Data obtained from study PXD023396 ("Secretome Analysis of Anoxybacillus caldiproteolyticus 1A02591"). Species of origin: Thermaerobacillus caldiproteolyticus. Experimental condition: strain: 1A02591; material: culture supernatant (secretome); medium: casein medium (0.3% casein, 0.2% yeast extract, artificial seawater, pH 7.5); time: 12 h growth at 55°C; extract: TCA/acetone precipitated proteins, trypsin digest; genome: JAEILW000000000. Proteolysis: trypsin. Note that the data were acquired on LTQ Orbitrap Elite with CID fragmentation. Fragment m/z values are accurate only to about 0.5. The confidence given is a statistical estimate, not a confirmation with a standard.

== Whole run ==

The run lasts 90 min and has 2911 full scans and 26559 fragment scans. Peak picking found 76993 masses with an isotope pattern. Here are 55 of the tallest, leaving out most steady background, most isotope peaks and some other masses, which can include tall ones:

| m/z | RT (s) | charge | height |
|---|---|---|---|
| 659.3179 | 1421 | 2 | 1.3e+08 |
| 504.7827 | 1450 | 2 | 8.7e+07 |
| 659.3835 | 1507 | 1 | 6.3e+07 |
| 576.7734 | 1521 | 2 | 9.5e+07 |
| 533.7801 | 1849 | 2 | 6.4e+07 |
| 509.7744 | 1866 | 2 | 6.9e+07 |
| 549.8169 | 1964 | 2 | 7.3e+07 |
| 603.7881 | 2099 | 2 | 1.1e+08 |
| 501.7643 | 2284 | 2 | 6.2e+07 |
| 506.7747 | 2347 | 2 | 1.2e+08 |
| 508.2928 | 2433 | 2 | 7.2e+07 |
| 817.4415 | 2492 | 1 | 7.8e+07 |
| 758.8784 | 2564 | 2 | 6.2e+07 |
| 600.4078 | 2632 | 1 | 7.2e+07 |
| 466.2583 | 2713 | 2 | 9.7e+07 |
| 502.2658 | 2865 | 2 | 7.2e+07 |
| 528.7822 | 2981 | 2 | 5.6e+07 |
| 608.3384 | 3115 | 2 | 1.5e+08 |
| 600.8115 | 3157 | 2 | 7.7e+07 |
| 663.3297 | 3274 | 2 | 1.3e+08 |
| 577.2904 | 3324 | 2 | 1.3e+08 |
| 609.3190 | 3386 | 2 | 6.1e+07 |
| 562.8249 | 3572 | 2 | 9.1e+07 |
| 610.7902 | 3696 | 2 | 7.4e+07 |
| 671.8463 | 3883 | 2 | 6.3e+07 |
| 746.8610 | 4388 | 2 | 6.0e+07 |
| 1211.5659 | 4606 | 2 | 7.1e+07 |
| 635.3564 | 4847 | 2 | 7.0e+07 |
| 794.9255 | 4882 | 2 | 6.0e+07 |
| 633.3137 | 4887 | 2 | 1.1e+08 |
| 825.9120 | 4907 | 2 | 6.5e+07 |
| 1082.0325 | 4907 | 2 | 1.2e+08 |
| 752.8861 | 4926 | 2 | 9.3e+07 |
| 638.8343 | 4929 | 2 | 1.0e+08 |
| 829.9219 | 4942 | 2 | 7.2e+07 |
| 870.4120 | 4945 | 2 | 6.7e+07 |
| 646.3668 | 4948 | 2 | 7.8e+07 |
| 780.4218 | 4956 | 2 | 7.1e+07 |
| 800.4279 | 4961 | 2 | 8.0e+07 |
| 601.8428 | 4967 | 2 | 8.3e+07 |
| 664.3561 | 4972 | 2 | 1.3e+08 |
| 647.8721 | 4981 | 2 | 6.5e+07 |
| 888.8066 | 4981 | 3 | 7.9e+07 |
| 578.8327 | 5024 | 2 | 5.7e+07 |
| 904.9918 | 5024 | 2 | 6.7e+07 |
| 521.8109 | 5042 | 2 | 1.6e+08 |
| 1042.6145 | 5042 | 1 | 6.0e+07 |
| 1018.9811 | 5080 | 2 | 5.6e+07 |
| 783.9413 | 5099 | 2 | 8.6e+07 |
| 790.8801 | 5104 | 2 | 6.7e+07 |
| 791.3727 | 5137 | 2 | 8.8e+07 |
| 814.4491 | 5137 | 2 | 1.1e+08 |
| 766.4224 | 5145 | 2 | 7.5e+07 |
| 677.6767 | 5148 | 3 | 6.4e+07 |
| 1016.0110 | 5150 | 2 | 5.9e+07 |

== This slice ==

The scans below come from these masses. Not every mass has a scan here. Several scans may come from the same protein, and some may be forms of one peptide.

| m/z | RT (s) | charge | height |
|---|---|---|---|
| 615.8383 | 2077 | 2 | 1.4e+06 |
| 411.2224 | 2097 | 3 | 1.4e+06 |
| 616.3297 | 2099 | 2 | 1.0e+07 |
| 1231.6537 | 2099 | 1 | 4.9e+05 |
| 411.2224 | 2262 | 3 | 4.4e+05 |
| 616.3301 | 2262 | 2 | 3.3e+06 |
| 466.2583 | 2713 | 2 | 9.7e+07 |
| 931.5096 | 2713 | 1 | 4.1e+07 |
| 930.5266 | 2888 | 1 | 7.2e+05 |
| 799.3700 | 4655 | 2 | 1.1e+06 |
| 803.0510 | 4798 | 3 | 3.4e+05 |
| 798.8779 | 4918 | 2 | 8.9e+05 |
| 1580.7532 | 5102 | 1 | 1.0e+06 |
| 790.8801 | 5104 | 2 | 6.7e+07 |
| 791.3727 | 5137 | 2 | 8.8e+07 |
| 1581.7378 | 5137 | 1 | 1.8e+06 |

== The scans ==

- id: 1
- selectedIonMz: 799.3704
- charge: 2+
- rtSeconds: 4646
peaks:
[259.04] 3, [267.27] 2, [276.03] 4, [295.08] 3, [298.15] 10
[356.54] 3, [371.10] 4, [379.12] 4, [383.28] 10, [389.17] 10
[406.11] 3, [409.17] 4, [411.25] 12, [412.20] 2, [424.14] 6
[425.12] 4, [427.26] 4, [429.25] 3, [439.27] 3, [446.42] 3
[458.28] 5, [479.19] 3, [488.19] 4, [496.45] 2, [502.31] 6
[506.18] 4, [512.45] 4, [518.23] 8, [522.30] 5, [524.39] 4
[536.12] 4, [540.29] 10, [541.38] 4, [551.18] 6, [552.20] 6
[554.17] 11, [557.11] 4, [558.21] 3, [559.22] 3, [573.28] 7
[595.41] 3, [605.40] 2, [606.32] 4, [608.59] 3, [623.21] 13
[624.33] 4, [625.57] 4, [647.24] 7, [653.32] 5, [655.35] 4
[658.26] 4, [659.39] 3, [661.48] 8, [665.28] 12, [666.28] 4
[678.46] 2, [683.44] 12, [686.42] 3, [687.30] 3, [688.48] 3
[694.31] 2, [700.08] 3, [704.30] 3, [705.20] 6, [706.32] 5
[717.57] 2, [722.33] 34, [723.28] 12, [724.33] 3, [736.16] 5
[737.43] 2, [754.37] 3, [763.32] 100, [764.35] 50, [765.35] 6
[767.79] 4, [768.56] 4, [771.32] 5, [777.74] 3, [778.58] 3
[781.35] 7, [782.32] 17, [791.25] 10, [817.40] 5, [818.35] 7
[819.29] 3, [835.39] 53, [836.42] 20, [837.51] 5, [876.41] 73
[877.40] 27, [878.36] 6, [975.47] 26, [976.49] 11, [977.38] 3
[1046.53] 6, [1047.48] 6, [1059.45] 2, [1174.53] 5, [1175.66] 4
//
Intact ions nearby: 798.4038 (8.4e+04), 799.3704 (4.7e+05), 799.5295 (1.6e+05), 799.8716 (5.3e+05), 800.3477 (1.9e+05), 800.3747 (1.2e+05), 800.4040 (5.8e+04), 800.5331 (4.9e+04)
Marked peaks:
m/z 379.12: y3 +FGR
m/z 551.18: y5 +GD
m/z 666.28: y6 +N[+0.9840]
m/z 763.32: y7 +P
m/z 876.41: y8 +L
m/z 975.47: y9 +V
m/z 1046.53: y10 +A
m/z 1174.53: y11 +Q
m/z 661.48: y12 2+ +M[+15.9949]
m/z 424.14: b3 +FEM[+15.9949]
m/z 623.21: b5 +QA
m/z 722.33: b6 +V
m/z 835.39: b7 +L
m/z 1047.48: b9 +PN[+0.9840]
m/z 259.04: b2-H2O
m/z 406.11: b3-H2O
m/z 704.30: b6-H2O
m/z 705.20: b6-NH3
m/z 817.40: b7-H2O
m/z 818.35: b7-NH3
m/z 694.31: a6
m/z 624.33: b5 M+1
m/z 723.28: b6 M+1
m/z 764.35: y7 M+1
m/z 819.29: b7-NH3 M+1
m/z 836.42: b7 M+1
m/z 877.40: y8 M+1
m/z 976.49: y9 M+1
m/z 1175.66: y11 M+1
Peptide call: FEM[+15.9949]QAVLPN[+0.9840]GDFGR (0.95)

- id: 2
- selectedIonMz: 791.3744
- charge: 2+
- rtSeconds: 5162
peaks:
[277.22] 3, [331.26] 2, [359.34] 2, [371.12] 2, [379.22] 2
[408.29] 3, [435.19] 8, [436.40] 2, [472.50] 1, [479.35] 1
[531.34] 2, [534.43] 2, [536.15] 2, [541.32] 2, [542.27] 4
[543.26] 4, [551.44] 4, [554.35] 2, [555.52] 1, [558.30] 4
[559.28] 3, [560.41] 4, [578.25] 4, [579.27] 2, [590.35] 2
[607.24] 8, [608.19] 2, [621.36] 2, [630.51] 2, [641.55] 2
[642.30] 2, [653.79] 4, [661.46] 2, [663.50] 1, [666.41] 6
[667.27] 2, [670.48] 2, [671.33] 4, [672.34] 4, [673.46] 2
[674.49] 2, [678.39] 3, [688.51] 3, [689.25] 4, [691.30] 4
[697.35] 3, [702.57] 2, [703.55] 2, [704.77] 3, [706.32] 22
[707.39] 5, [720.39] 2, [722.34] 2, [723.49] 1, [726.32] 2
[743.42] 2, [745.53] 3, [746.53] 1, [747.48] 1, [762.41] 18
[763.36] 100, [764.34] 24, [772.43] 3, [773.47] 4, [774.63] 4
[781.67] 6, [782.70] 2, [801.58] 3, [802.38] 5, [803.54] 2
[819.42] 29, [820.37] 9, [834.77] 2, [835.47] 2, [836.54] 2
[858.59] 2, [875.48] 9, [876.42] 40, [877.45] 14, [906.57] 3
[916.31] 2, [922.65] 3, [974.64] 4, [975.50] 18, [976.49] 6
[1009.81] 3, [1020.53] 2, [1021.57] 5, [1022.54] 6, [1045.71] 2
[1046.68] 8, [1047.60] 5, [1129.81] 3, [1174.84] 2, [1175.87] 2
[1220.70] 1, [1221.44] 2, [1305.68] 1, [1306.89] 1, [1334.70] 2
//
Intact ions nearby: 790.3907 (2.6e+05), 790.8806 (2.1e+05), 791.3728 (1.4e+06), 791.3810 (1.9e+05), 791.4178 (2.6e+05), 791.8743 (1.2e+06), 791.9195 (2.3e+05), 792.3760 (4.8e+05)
Compared with scan 1, the neutral mass is about 15.99 Da lighter. Recurring here: that scan's y3, y6, y7, y8, y9 and y10. Moved by the same mass: scan 1's b3 to 408.29, b5 to 607.24, b6 to 706.32, b7 to 819.42.
Marked peaks:
m/z 379.22: y3 +FGR
m/z 666.41: y6 +N[+0.9840]GD
m/z 763.36: y7 +P
m/z 876.42: y8 +L
m/z 975.50: y9 +V
m/z 1046.68: y10 +A
m/z 277.22: b2 +FE
m/z 408.29: b3 +M
m/z 536.15: b4 +Q
m/z 607.24: b5 +A
m/z 706.32: b6 +V
m/z 819.42: b7 +L
m/z 689.25: b6-NH3
m/z 802.38: b7-NH3
m/z 678.39: a6
m/z 608.19: b5 M+1
m/z 667.27: y6 M+1
m/z 707.39: b6 M+1
m/z 764.34: y7 M+1
m/z 803.54: b7-NH3 M+1
m/z 820.37: b7 M+1
m/z 877.45: y8 M+1
m/z 976.49: y9 M+1
m/z 1047.60: y10 M+1
Peptide call: FEMQAVLPN[+0.9840]GDFGR (0.95)

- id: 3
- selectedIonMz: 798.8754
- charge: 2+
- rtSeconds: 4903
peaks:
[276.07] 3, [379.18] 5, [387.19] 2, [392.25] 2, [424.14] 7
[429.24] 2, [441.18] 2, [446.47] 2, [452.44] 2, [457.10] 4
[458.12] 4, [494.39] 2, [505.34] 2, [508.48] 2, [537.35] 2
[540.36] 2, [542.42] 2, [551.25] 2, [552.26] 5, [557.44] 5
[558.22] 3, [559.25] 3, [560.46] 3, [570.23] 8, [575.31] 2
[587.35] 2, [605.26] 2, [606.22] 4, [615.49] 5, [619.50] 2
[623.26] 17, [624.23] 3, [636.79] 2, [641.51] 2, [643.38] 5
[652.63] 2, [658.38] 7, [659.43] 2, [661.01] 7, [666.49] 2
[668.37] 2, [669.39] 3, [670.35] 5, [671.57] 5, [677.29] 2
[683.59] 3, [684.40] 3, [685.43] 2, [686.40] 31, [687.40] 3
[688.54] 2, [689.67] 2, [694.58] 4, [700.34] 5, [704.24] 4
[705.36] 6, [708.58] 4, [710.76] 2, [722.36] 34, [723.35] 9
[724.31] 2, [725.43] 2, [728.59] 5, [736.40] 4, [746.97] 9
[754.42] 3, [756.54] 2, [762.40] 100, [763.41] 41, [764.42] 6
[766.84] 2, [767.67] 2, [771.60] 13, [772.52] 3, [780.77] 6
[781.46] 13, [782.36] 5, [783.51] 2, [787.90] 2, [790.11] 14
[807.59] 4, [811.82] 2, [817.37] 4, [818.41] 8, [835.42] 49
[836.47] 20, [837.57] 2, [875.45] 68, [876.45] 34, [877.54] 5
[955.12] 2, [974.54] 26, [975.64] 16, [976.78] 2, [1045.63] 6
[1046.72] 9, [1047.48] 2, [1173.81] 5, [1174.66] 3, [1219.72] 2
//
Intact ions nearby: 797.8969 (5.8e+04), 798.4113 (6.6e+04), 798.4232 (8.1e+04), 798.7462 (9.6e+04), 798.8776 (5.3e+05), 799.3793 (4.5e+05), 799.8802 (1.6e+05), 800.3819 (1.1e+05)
Against scan 1, this peptide measures about 0.99 Da lighter. Recurring here: scan 1's b3, b5, b6, b7, y3 and y5.
Marked peaks:
m/z 379.18: y3 +FGR
m/z 551.25: y5 +GD
m/z 762.40: y7 +PN
m/z 875.45: y8 +L
m/z 974.54: y9 +V
m/z 1045.63: y10 +A
m/z 424.14: b3 +FEM[+15.9949]
m/z 552.26: b4 +Q
m/z 623.26: b5 +A
m/z 722.36: b6 +V
m/z 835.42: b7 +L
m/z 1046.72: b9 +PN
m/z 606.22: b5-NH3
m/z 705.36: b6-NH3
m/z 817.37: b7-H2O
m/z 818.41: b7-NH3
m/z 790.11: precursor-H2O 2+
m/z 624.23: b5 M+1
m/z 723.35: b6 M+1
m/z 763.41: y7 M+1
m/z 836.47: b7 M+1
m/z 876.45: y8 M+1
m/z 975.64: y9 M+1
Peptide call: FEM[+15.9949]QAVLPNGDFGR (0.99)

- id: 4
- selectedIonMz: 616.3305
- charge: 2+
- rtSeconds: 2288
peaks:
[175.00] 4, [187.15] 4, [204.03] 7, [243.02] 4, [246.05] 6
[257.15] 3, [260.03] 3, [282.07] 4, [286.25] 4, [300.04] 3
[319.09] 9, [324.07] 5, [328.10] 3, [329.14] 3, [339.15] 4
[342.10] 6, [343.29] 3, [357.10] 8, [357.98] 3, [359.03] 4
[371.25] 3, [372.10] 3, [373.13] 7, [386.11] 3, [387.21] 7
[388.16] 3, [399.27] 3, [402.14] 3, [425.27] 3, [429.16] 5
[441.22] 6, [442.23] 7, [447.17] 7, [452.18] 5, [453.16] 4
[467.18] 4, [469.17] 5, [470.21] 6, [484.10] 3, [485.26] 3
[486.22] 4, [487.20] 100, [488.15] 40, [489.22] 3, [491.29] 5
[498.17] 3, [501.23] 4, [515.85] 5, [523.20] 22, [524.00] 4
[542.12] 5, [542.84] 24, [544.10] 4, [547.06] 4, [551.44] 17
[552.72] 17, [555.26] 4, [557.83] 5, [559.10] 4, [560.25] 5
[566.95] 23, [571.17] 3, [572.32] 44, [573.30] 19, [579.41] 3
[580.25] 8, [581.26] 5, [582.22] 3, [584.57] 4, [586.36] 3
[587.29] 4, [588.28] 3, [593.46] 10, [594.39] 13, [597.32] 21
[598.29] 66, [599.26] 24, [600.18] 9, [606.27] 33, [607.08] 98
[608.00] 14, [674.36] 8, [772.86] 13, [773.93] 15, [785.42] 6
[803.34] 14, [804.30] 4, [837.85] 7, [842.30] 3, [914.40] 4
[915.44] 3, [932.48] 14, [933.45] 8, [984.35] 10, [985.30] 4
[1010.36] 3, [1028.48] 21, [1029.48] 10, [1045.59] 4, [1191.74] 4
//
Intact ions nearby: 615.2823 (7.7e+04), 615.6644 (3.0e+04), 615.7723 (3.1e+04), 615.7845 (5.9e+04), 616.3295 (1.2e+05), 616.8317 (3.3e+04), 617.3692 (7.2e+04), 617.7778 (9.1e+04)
Marked peaks:
m/z 204.03: y2 +GK
m/z 319.09: y3 +N[+0.9840]
m/z 447.17: y4 +K
m/z 560.25: y5 +I
m/z 674.36: y6 +N
m/z 803.34: y7 +E
m/z 932.48: y8 +E
m/z 1045.59: y9 +L
m/z 523.20: y9 2+
m/z 566.95: y10 2+ +S
m/z 300.04: b3 +VSL
m/z 1028.48: b9
m/z 914.40: y8-H2O
m/z 282.07: b3-H2O
m/z 607.08: precursor-H2O 2+
m/z 804.30: y7 M+1
m/z 933.45: y8 M+1
m/z 1029.48: b9 M+1
Peptide call: VSLEENIKN[+0.9840]GK (0.99)

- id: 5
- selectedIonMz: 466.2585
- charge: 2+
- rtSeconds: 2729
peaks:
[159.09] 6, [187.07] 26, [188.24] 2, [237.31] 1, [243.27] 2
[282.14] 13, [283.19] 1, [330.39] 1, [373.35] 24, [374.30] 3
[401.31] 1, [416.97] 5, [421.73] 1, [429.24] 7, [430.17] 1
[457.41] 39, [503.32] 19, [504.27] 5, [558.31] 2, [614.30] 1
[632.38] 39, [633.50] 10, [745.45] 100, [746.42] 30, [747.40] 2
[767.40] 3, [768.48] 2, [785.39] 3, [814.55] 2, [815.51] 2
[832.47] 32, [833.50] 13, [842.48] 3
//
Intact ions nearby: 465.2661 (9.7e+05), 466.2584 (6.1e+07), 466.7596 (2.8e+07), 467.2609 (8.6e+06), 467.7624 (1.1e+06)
Relative to scan 4, this peptide measures about 300.14 Da lighter. Moved by the same mass, divided by the ion's charge: that scan's y6 to 374.30 (y3 here), y7 to 503.32 (y4 here), y8 to 632.38 (y5 here), y9 to 745.45 (y6 here), y9 2+ to 373.35 (y6 2+ here).
Marked peaks:
m/z 374.30: y3 +NIK
m/z 503.32: y4 +E
m/z 632.38: y5 +E
m/z 745.45: y6 +L
m/z 373.35: y6 2+
m/z 832.47: y7 +S
m/z 416.97: y7 2+
m/z 187.07: b2 +VS
m/z 429.24: b4 +LE
m/z 558.31: b5 +E
m/z 785.39: b7 +NI
m/z 614.30: y5-H2O
m/z 814.55: y7-H2O
m/z 282.14: b3-H2O
m/z 767.40: b7-H2O
m/z 159.09: a2
m/z 457.41: precursor-H2O 2+
m/z 430.17: b4 M+1
m/z 504.27: y4 M+1
m/z 633.50: y5 M+1
m/z 746.42: y6 M+1
m/z 833.50: y7 M+1
Peptide call: VSLEENIK (0.99)

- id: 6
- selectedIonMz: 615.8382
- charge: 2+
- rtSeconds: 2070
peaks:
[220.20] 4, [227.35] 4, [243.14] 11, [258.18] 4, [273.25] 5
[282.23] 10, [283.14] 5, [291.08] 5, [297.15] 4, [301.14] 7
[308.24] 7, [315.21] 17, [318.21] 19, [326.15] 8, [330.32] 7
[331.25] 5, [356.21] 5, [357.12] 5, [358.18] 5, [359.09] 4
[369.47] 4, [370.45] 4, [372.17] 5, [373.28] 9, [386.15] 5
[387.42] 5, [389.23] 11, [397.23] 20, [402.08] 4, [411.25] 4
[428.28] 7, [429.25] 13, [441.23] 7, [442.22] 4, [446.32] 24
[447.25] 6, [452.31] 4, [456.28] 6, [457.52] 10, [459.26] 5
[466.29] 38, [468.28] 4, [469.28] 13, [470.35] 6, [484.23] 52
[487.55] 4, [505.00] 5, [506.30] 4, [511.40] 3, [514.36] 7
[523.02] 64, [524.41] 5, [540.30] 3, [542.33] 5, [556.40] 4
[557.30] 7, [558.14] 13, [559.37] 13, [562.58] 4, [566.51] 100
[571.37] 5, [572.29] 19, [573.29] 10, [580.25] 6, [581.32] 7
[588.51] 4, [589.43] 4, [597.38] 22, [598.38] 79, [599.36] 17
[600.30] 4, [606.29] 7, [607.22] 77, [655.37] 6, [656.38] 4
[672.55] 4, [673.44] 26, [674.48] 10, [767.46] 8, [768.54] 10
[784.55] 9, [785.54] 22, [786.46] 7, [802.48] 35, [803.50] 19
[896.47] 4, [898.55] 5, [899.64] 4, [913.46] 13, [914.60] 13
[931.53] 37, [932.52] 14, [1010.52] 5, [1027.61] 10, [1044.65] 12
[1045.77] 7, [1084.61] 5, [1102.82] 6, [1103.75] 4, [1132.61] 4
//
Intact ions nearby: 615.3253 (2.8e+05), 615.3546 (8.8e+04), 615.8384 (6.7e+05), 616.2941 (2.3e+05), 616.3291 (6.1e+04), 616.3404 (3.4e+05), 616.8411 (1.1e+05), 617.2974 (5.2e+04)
Against scan 5, the neutral mass is about 299.16 Da heavier. Shared peaks include that scan's b4. Moved by the same mass: scan 5's b7 to 1084.61 (b10 here), y3 to 673.44 (y6 here), y4 to 802.48 (y7 here), y5 to 931.53 (y8 here), y6 to 1044.65 (y9 here).
Marked peaks:
m/z 318.21: y3 +NGK
m/z 446.32: y4 +K
m/z 559.37: y5 +I
m/z 673.44: y6 +N
m/z 802.48: y7 +E
m/z 931.53: y8 +E
m/z 466.29: y8 2+
m/z 1044.65: y9 +L
m/z 523.02: y9 2+
m/z 566.51: y10 2+ +S
m/z 429.25: b4
m/z 1027.61: b9
m/z 1084.61: b10 +G
m/z 301.14: y3-NH3
m/z 428.28: y4-H2O
m/z 542.33: y5-NH3
m/z 784.55: y7-H2O
m/z 282.23: b3-H2O
m/z 411.25: b4-H2O
m/z 540.30: b5-H2O
m/z 655.37: b6-NH3
m/z 767.46: b7-H2O
m/z 896.47: b8-NH3
m/z 1010.52: b9-NH3
m/z 457.52: b8 2+ or y8-H2O 2+
m/z 785.54: b7 or y7-NH3
m/z 913.46: b8 or y8-H2O
m/z 607.22: precursor-H2O 2+
m/z 447.25: y4 M+1
m/z 674.48: y6 M+1
m/z 803.50: y7 M+1
m/z 932.52: y8 M+1
m/z 1045.77: y9 M+1
Peptide call: VSLEENIKNGK (0.99)

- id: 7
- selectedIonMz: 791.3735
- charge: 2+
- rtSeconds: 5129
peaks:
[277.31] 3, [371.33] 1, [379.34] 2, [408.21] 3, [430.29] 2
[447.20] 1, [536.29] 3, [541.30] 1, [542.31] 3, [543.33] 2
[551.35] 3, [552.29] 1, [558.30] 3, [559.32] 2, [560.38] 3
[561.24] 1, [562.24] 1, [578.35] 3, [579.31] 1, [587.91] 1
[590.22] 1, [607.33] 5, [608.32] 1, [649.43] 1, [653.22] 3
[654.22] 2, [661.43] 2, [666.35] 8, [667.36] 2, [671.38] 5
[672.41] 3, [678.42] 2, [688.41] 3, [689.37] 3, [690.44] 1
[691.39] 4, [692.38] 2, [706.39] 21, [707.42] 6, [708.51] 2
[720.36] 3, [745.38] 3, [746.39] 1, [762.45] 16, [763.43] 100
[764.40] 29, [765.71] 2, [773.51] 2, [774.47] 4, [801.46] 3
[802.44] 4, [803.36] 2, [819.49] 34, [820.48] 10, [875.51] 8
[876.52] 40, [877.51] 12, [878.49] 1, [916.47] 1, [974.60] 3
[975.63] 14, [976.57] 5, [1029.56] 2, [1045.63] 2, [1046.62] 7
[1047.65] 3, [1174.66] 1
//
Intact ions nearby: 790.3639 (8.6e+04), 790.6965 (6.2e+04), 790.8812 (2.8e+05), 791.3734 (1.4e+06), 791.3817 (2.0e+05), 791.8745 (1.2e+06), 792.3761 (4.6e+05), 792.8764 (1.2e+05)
The same precursor as scan 2. Recurring here: scan 2's b6, b7, y3, y6, y7, y8, y9 and y10.
Marked peaks:
m/z 379.34: y3 +FGR
m/z 551.35: y5 +GD
m/z 666.35: y6 +N[+0.9840]
m/z 763.43: y7 +P
m/z 876.52: y8 +L
m/z 975.63: y9 +V
m/z 1046.62: y10 +A
m/z 277.31: b2 +FE
m/z 408.21: b3 +M
m/z 536.29: b4 +Q
m/z 607.33: b5 +A
m/z 706.39: b6 +V
m/z 819.49: b7 +L
m/z 745.38: y7-H2O
m/z 688.41: b6-H2O
m/z 689.37: b6-NH3
m/z 801.46: b7-H2O
m/z 802.44: b7-NH3
m/z 678.42: a6
m/z 552.29: y5 M+1
m/z 608.32: b5 M+1
m/z 667.36: y6 M+1
m/z 690.44: b6-NH3 M+1
m/z 707.42: b6 M+1
m/z 764.40: y7 M+1
m/z 803.36: b7-NH3 M+1
m/z 820.48: b7 M+1
m/z 877.51: y8 M+1
m/z 976.57: y9 M+1
m/z 1047.65: y10 M+1
Peptide call: FEMQAVLPN[+0.9840]GDFGR (0.90)

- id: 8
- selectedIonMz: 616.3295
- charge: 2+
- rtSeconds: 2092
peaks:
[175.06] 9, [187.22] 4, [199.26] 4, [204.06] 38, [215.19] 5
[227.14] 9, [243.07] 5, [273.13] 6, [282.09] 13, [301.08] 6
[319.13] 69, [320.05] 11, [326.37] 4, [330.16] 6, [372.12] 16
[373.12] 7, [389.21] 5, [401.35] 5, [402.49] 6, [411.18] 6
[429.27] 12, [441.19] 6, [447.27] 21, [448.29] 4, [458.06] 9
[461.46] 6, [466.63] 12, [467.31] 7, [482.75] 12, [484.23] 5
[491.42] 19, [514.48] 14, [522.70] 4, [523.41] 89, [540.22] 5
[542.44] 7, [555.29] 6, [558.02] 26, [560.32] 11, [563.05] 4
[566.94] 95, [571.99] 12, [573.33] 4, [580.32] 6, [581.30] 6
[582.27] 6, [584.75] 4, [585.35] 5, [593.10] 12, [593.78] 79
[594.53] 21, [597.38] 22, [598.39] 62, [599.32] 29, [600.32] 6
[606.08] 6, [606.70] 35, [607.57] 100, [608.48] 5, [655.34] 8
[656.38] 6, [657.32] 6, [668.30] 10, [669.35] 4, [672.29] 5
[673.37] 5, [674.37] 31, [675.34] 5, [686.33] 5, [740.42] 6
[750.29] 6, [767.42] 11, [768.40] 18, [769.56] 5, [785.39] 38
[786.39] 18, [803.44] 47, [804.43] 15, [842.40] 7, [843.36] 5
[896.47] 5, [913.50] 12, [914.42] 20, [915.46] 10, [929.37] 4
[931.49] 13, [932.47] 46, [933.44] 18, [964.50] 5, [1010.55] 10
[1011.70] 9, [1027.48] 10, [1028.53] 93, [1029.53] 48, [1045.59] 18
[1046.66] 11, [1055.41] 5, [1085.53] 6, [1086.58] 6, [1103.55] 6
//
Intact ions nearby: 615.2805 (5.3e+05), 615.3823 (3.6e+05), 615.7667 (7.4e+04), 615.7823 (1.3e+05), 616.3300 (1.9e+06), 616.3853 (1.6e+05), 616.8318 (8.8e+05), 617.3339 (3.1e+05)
The same precursor as scan 4, but 3 min earlier. The peaks in common include that scan's y4, y5, y6, y7, y8, y9, y9 2+ and y10 2+.
Marked peaks:
m/z 204.06: y2 +GK
m/z 319.13: y3 +N[+0.9840]
m/z 447.27: y4 +K
m/z 560.32: y5 +I
m/z 674.37: y6 +N
m/z 803.44: y7 +E
m/z 932.47: y8 +E
m/z 1045.59: y9 +L
m/z 523.41: y9 2+
m/z 566.94: y10 2+ +S
m/z 429.27: b4
m/z 672.29: b6 +EN
m/z 785.39: b7 +I
m/z 913.50: b8 +K
m/z 1028.53: b9 +N[+0.9840]
m/z 1085.53: b10 +G
m/z 657.32: y6-NH3
m/z 914.42: y8-H2O
m/z 282.09: b3-H2O
m/z 411.18: b4-H2O
m/z 540.22: b5-H2O
m/z 655.34: b6-NH3
m/z 767.42: b7-H2O
m/z 768.40: b7-NH3
m/z 896.47: b8-NH3
m/z 1010.55: b9-H2O
m/z 607.57: precursor-H2O 2+
m/z 448.29: y4 M+1
m/z 675.34: y6 M+1
m/z 769.56: b7-NH3 M+1
m/z 804.43: y7 M+1
m/z 933.44: y8 M+1
m/z 1029.53: b9 M+1
m/z 1046.66: y9 M+1
Peptide call: VSLEENIKN[+0.9840]GK (0.99)

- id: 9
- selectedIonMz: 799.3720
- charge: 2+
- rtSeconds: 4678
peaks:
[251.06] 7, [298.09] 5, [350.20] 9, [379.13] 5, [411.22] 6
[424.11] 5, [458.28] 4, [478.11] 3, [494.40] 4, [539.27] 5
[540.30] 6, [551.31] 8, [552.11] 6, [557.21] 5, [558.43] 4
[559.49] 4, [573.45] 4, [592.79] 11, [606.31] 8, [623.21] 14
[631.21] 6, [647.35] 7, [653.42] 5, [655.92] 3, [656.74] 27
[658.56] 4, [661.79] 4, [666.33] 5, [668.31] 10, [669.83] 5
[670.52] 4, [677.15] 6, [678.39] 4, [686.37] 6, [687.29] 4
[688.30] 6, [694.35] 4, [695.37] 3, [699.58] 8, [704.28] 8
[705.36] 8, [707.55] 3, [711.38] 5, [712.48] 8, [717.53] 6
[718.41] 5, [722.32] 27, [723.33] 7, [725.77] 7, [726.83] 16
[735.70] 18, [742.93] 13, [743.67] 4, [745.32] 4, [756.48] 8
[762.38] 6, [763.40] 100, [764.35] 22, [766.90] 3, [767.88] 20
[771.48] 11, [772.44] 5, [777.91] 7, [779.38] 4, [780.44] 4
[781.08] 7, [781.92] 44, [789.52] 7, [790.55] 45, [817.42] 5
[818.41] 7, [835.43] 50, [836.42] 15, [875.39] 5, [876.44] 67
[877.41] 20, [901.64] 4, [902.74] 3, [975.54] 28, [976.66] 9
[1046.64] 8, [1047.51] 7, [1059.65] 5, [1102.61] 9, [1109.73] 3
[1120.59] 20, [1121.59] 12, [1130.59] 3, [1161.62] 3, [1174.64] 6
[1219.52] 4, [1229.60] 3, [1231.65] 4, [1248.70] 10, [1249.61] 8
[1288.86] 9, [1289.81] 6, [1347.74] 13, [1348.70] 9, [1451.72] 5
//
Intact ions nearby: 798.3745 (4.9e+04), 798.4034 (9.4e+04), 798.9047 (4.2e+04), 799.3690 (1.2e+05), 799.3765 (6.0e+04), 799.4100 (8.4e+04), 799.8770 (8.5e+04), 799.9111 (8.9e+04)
The same precursor as scan 1. Shared peaks include scan 1's y3, y5, y6, y7, y8, y9, y10 and y11.
Marked peaks:
m/z 379.13: y3 +FGR
m/z 494.40: y4 +D
m/z 551.31: y5 +G
m/z 666.33: y6 +N[+0.9840]
m/z 763.40: y7 +P
m/z 876.44: y8 +L
m/z 975.54: y9 +V
m/z 1046.64: y10 +A
m/z 1174.64: y11 +Q
m/z 424.11: b3 +FEM[+15.9949]
m/z 623.21: b5 +QA
m/z 722.32: b6 +V
m/z 835.43: b7 +L
m/z 1047.51: b9 +PN[+0.9840]
m/z 1219.52: b11 +GD
m/z 745.32: y7-H2O
m/z 606.31: b5-NH3
m/z 704.28: b6-H2O
m/z 705.36: b6-NH3
m/z 817.42: b7-H2O
m/z 818.41: b7-NH3
m/z 694.35: a6
m/z 790.55: precursor-H2O 2+
m/z 723.33: b6 M+1
m/z 764.35: y7 M+1
m/z 836.42: b7 M+1
m/z 877.41: y8 M+1
m/z 976.66: y9 M+1
Peptide call: FEM[+15.9949]QAVLPN[+0.9840]GDFGR (0.98)

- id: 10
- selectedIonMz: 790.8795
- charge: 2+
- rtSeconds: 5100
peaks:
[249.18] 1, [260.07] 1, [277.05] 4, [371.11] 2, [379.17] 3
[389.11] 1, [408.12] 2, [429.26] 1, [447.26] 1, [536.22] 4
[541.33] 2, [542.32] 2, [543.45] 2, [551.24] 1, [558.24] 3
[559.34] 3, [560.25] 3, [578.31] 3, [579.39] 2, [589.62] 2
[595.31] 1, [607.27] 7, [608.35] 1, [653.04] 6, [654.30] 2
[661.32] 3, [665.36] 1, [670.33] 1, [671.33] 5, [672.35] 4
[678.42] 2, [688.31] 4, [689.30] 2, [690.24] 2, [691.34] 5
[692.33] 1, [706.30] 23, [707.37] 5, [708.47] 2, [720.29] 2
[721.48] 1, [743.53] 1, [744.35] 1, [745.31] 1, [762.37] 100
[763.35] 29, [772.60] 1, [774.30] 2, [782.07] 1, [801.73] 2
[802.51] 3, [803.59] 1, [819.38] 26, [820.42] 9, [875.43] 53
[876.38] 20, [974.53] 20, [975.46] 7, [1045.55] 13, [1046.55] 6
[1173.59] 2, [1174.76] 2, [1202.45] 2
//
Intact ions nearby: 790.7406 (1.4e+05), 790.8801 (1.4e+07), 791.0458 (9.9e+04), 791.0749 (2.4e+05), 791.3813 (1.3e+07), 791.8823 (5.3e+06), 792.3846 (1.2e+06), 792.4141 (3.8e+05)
Compared with scan 7, this peptide measures about 0.99 Da lighter. The peaks in common include that scan's b2, b4, b5, b6, b7 and y3.
Marked peaks:
m/z 379.17: y3 +FGR
m/z 762.37: y7
m/z 875.43: y8 +L
m/z 974.53: y9 +V
m/z 1045.55: y10 +A
m/z 1173.59: y11 +Q
m/z 653.04: y12 2+ +M
m/z 277.05: b2 +FE
m/z 536.22: b4 +MQ
m/z 607.27: b5 +A
m/z 706.30: b6 +V
m/z 819.38: b7 +L
m/z 578.31: y11-H2O 2+
m/z 688.31: b6-H2O
m/z 802.51: b7-NH3
m/z 608.35: b5 M+1
m/z 707.37: b6 M+1
m/z 763.35: y7 M+1
m/z 803.59: b7-NH3 M+1
m/z 820.42: b7 M+1
m/z 876.38: y8 M+1
m/z 975.46: y9 M+1
m/z 1046.55: y10 M+1
m/z 1174.76: y11 M+1
Peptide call: FEMQAVLPNGDFGR (0.99)

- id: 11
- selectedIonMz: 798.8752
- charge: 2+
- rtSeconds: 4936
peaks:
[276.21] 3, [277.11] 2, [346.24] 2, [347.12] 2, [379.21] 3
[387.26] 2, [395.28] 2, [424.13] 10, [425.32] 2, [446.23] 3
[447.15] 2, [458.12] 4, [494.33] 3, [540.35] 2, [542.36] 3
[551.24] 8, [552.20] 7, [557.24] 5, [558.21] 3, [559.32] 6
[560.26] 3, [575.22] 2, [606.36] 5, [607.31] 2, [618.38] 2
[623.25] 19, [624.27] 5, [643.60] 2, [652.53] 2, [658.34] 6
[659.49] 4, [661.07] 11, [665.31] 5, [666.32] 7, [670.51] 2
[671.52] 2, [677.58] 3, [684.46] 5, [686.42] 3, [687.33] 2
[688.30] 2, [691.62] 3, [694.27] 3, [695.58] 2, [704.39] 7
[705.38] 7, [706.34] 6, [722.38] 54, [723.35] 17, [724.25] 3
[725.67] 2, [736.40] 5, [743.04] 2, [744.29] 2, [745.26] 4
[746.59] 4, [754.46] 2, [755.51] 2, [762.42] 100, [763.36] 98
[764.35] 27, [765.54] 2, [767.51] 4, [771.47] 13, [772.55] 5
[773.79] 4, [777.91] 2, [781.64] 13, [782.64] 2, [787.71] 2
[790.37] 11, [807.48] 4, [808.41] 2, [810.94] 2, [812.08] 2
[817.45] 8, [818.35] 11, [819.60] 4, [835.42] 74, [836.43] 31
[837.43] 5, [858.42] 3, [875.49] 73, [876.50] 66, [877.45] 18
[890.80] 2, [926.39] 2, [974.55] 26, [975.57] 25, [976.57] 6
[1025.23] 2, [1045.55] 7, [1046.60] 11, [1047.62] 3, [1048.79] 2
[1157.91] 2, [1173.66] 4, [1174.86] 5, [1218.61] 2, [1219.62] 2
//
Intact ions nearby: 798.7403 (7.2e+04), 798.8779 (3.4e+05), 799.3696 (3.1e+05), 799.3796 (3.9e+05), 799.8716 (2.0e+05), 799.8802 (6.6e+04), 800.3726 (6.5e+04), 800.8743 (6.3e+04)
Same precursor as scan 3. Recurring here: scan 3's b7, b9, y3, y5, y7, y8, y9 and y10.
Marked peaks:
m/z 379.21: y3 +FGR
m/z 494.33: y4 +D
m/z 551.24: y5 +G
m/z 665.31: y6 +N
m/z 762.42: y7 +P
m/z 875.49: y8 +L
m/z 974.55: y9 +V
m/z 1045.55: y10 +A
m/z 1173.66: y11 +Q
m/z 661.07: y12 2+ +M[+15.9949]
m/z 424.13: b3 +FEM[+15.9949]
m/z 623.25: b5 +QA
m/z 722.38: b6 +V
m/z 835.42: b7 +L
m/z 1046.60: b9 +PN
m/z 1218.61: b11 +GD
m/z 858.42: y8-NH3
m/z 704.39: b6-H2O
m/z 705.38: b6-NH3
m/z 817.45: b7-H2O
m/z 818.35: b7-NH3
m/z 694.27: a6
m/z 807.48: a7
m/z 425.32: b3 M+1
m/z 624.27: b5 M+1
m/z 723.35: b6 M+1
m/z 836.43: b7 M+1
m/z 1047.62: b9 M+1
Peptide call: FEM[+15.9949]QAVLPNGDFGR (0.99)

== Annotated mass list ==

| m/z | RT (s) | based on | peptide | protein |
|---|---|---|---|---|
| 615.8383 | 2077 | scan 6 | VSLEENIKNGK | Alkyl hydroperoxide reductase subunit AhpC (A0A7W0BX40) |
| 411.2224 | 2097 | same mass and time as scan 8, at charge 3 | VSLEENIKN[+0.9840]GK | Alkyl hydroperoxide reductase subunit AhpC (A0A7W0BX40) |
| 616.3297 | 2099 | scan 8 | VSLEENIKN[+0.9840]GK | Alkyl hydroperoxide reductase subunit AhpC (A0A7W0BX40) |
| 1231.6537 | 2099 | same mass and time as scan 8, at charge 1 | VSLEENIKN[+0.9840]GK | Alkyl hydroperoxide reductase subunit AhpC (A0A7W0BX40) |
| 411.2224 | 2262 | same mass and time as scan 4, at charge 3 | VSLEENIKN[+0.9840]GK | Alkyl hydroperoxide reductase subunit AhpC (A0A7W0BX40) |
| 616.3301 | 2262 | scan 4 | VSLEENIKN[+0.9840]GK | Alkyl hydroperoxide reductase subunit AhpC (A0A7W0BX40) |
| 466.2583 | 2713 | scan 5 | VSLEENIK | Alkyl hydroperoxide reductase subunit AhpC (A0A7W0BX40) |
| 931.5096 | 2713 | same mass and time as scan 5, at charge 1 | VSLEENIK | Alkyl hydroperoxide reductase subunit AhpC (A0A7W0BX40) |
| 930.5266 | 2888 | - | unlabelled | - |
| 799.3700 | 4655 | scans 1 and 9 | FEM[+15.9949]QAVLPN[+0.9840]GDFGR | Alkyl hydroperoxide reductase subunit AhpC (A0A7W0BX40) |
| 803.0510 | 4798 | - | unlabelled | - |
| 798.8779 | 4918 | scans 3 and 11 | FEM[+15.9949]QAVLPNGDFGR | Alkyl hydroperoxide reductase subunit AhpC (A0A7W0BX40) |
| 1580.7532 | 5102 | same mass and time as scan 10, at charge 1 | FEMQAVLPNGDFGR | Alkyl hydroperoxide reductase subunit AhpC (A0A7W0BX40) |
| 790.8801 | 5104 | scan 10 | FEMQAVLPNGDFGR | Alkyl hydroperoxide reductase subunit AhpC (A0A7W0BX40) |
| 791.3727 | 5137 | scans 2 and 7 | FEMQAVLPN[+0.9840]GDFGR | Alkyl hydroperoxide reductase subunit AhpC (A0A7W0BX40) |
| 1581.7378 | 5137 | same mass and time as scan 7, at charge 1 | FEMQAVLPN[+0.9840]GDFGR | Alkyl hydroperoxide reductase subunit AhpC (A0A7W0BX40) |

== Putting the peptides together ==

- Scans 1, 2, 3, 4, 5, 6, 7, 8, 9, 10 and 11: 3 peptides of Alkyl hydroperoxide reductase subunit AhpC (HNR31_000931, A0A7W0BX40, Thermaerobacillus caldiproteolyticus). These scans cover residues 13-37 of its 182 residues.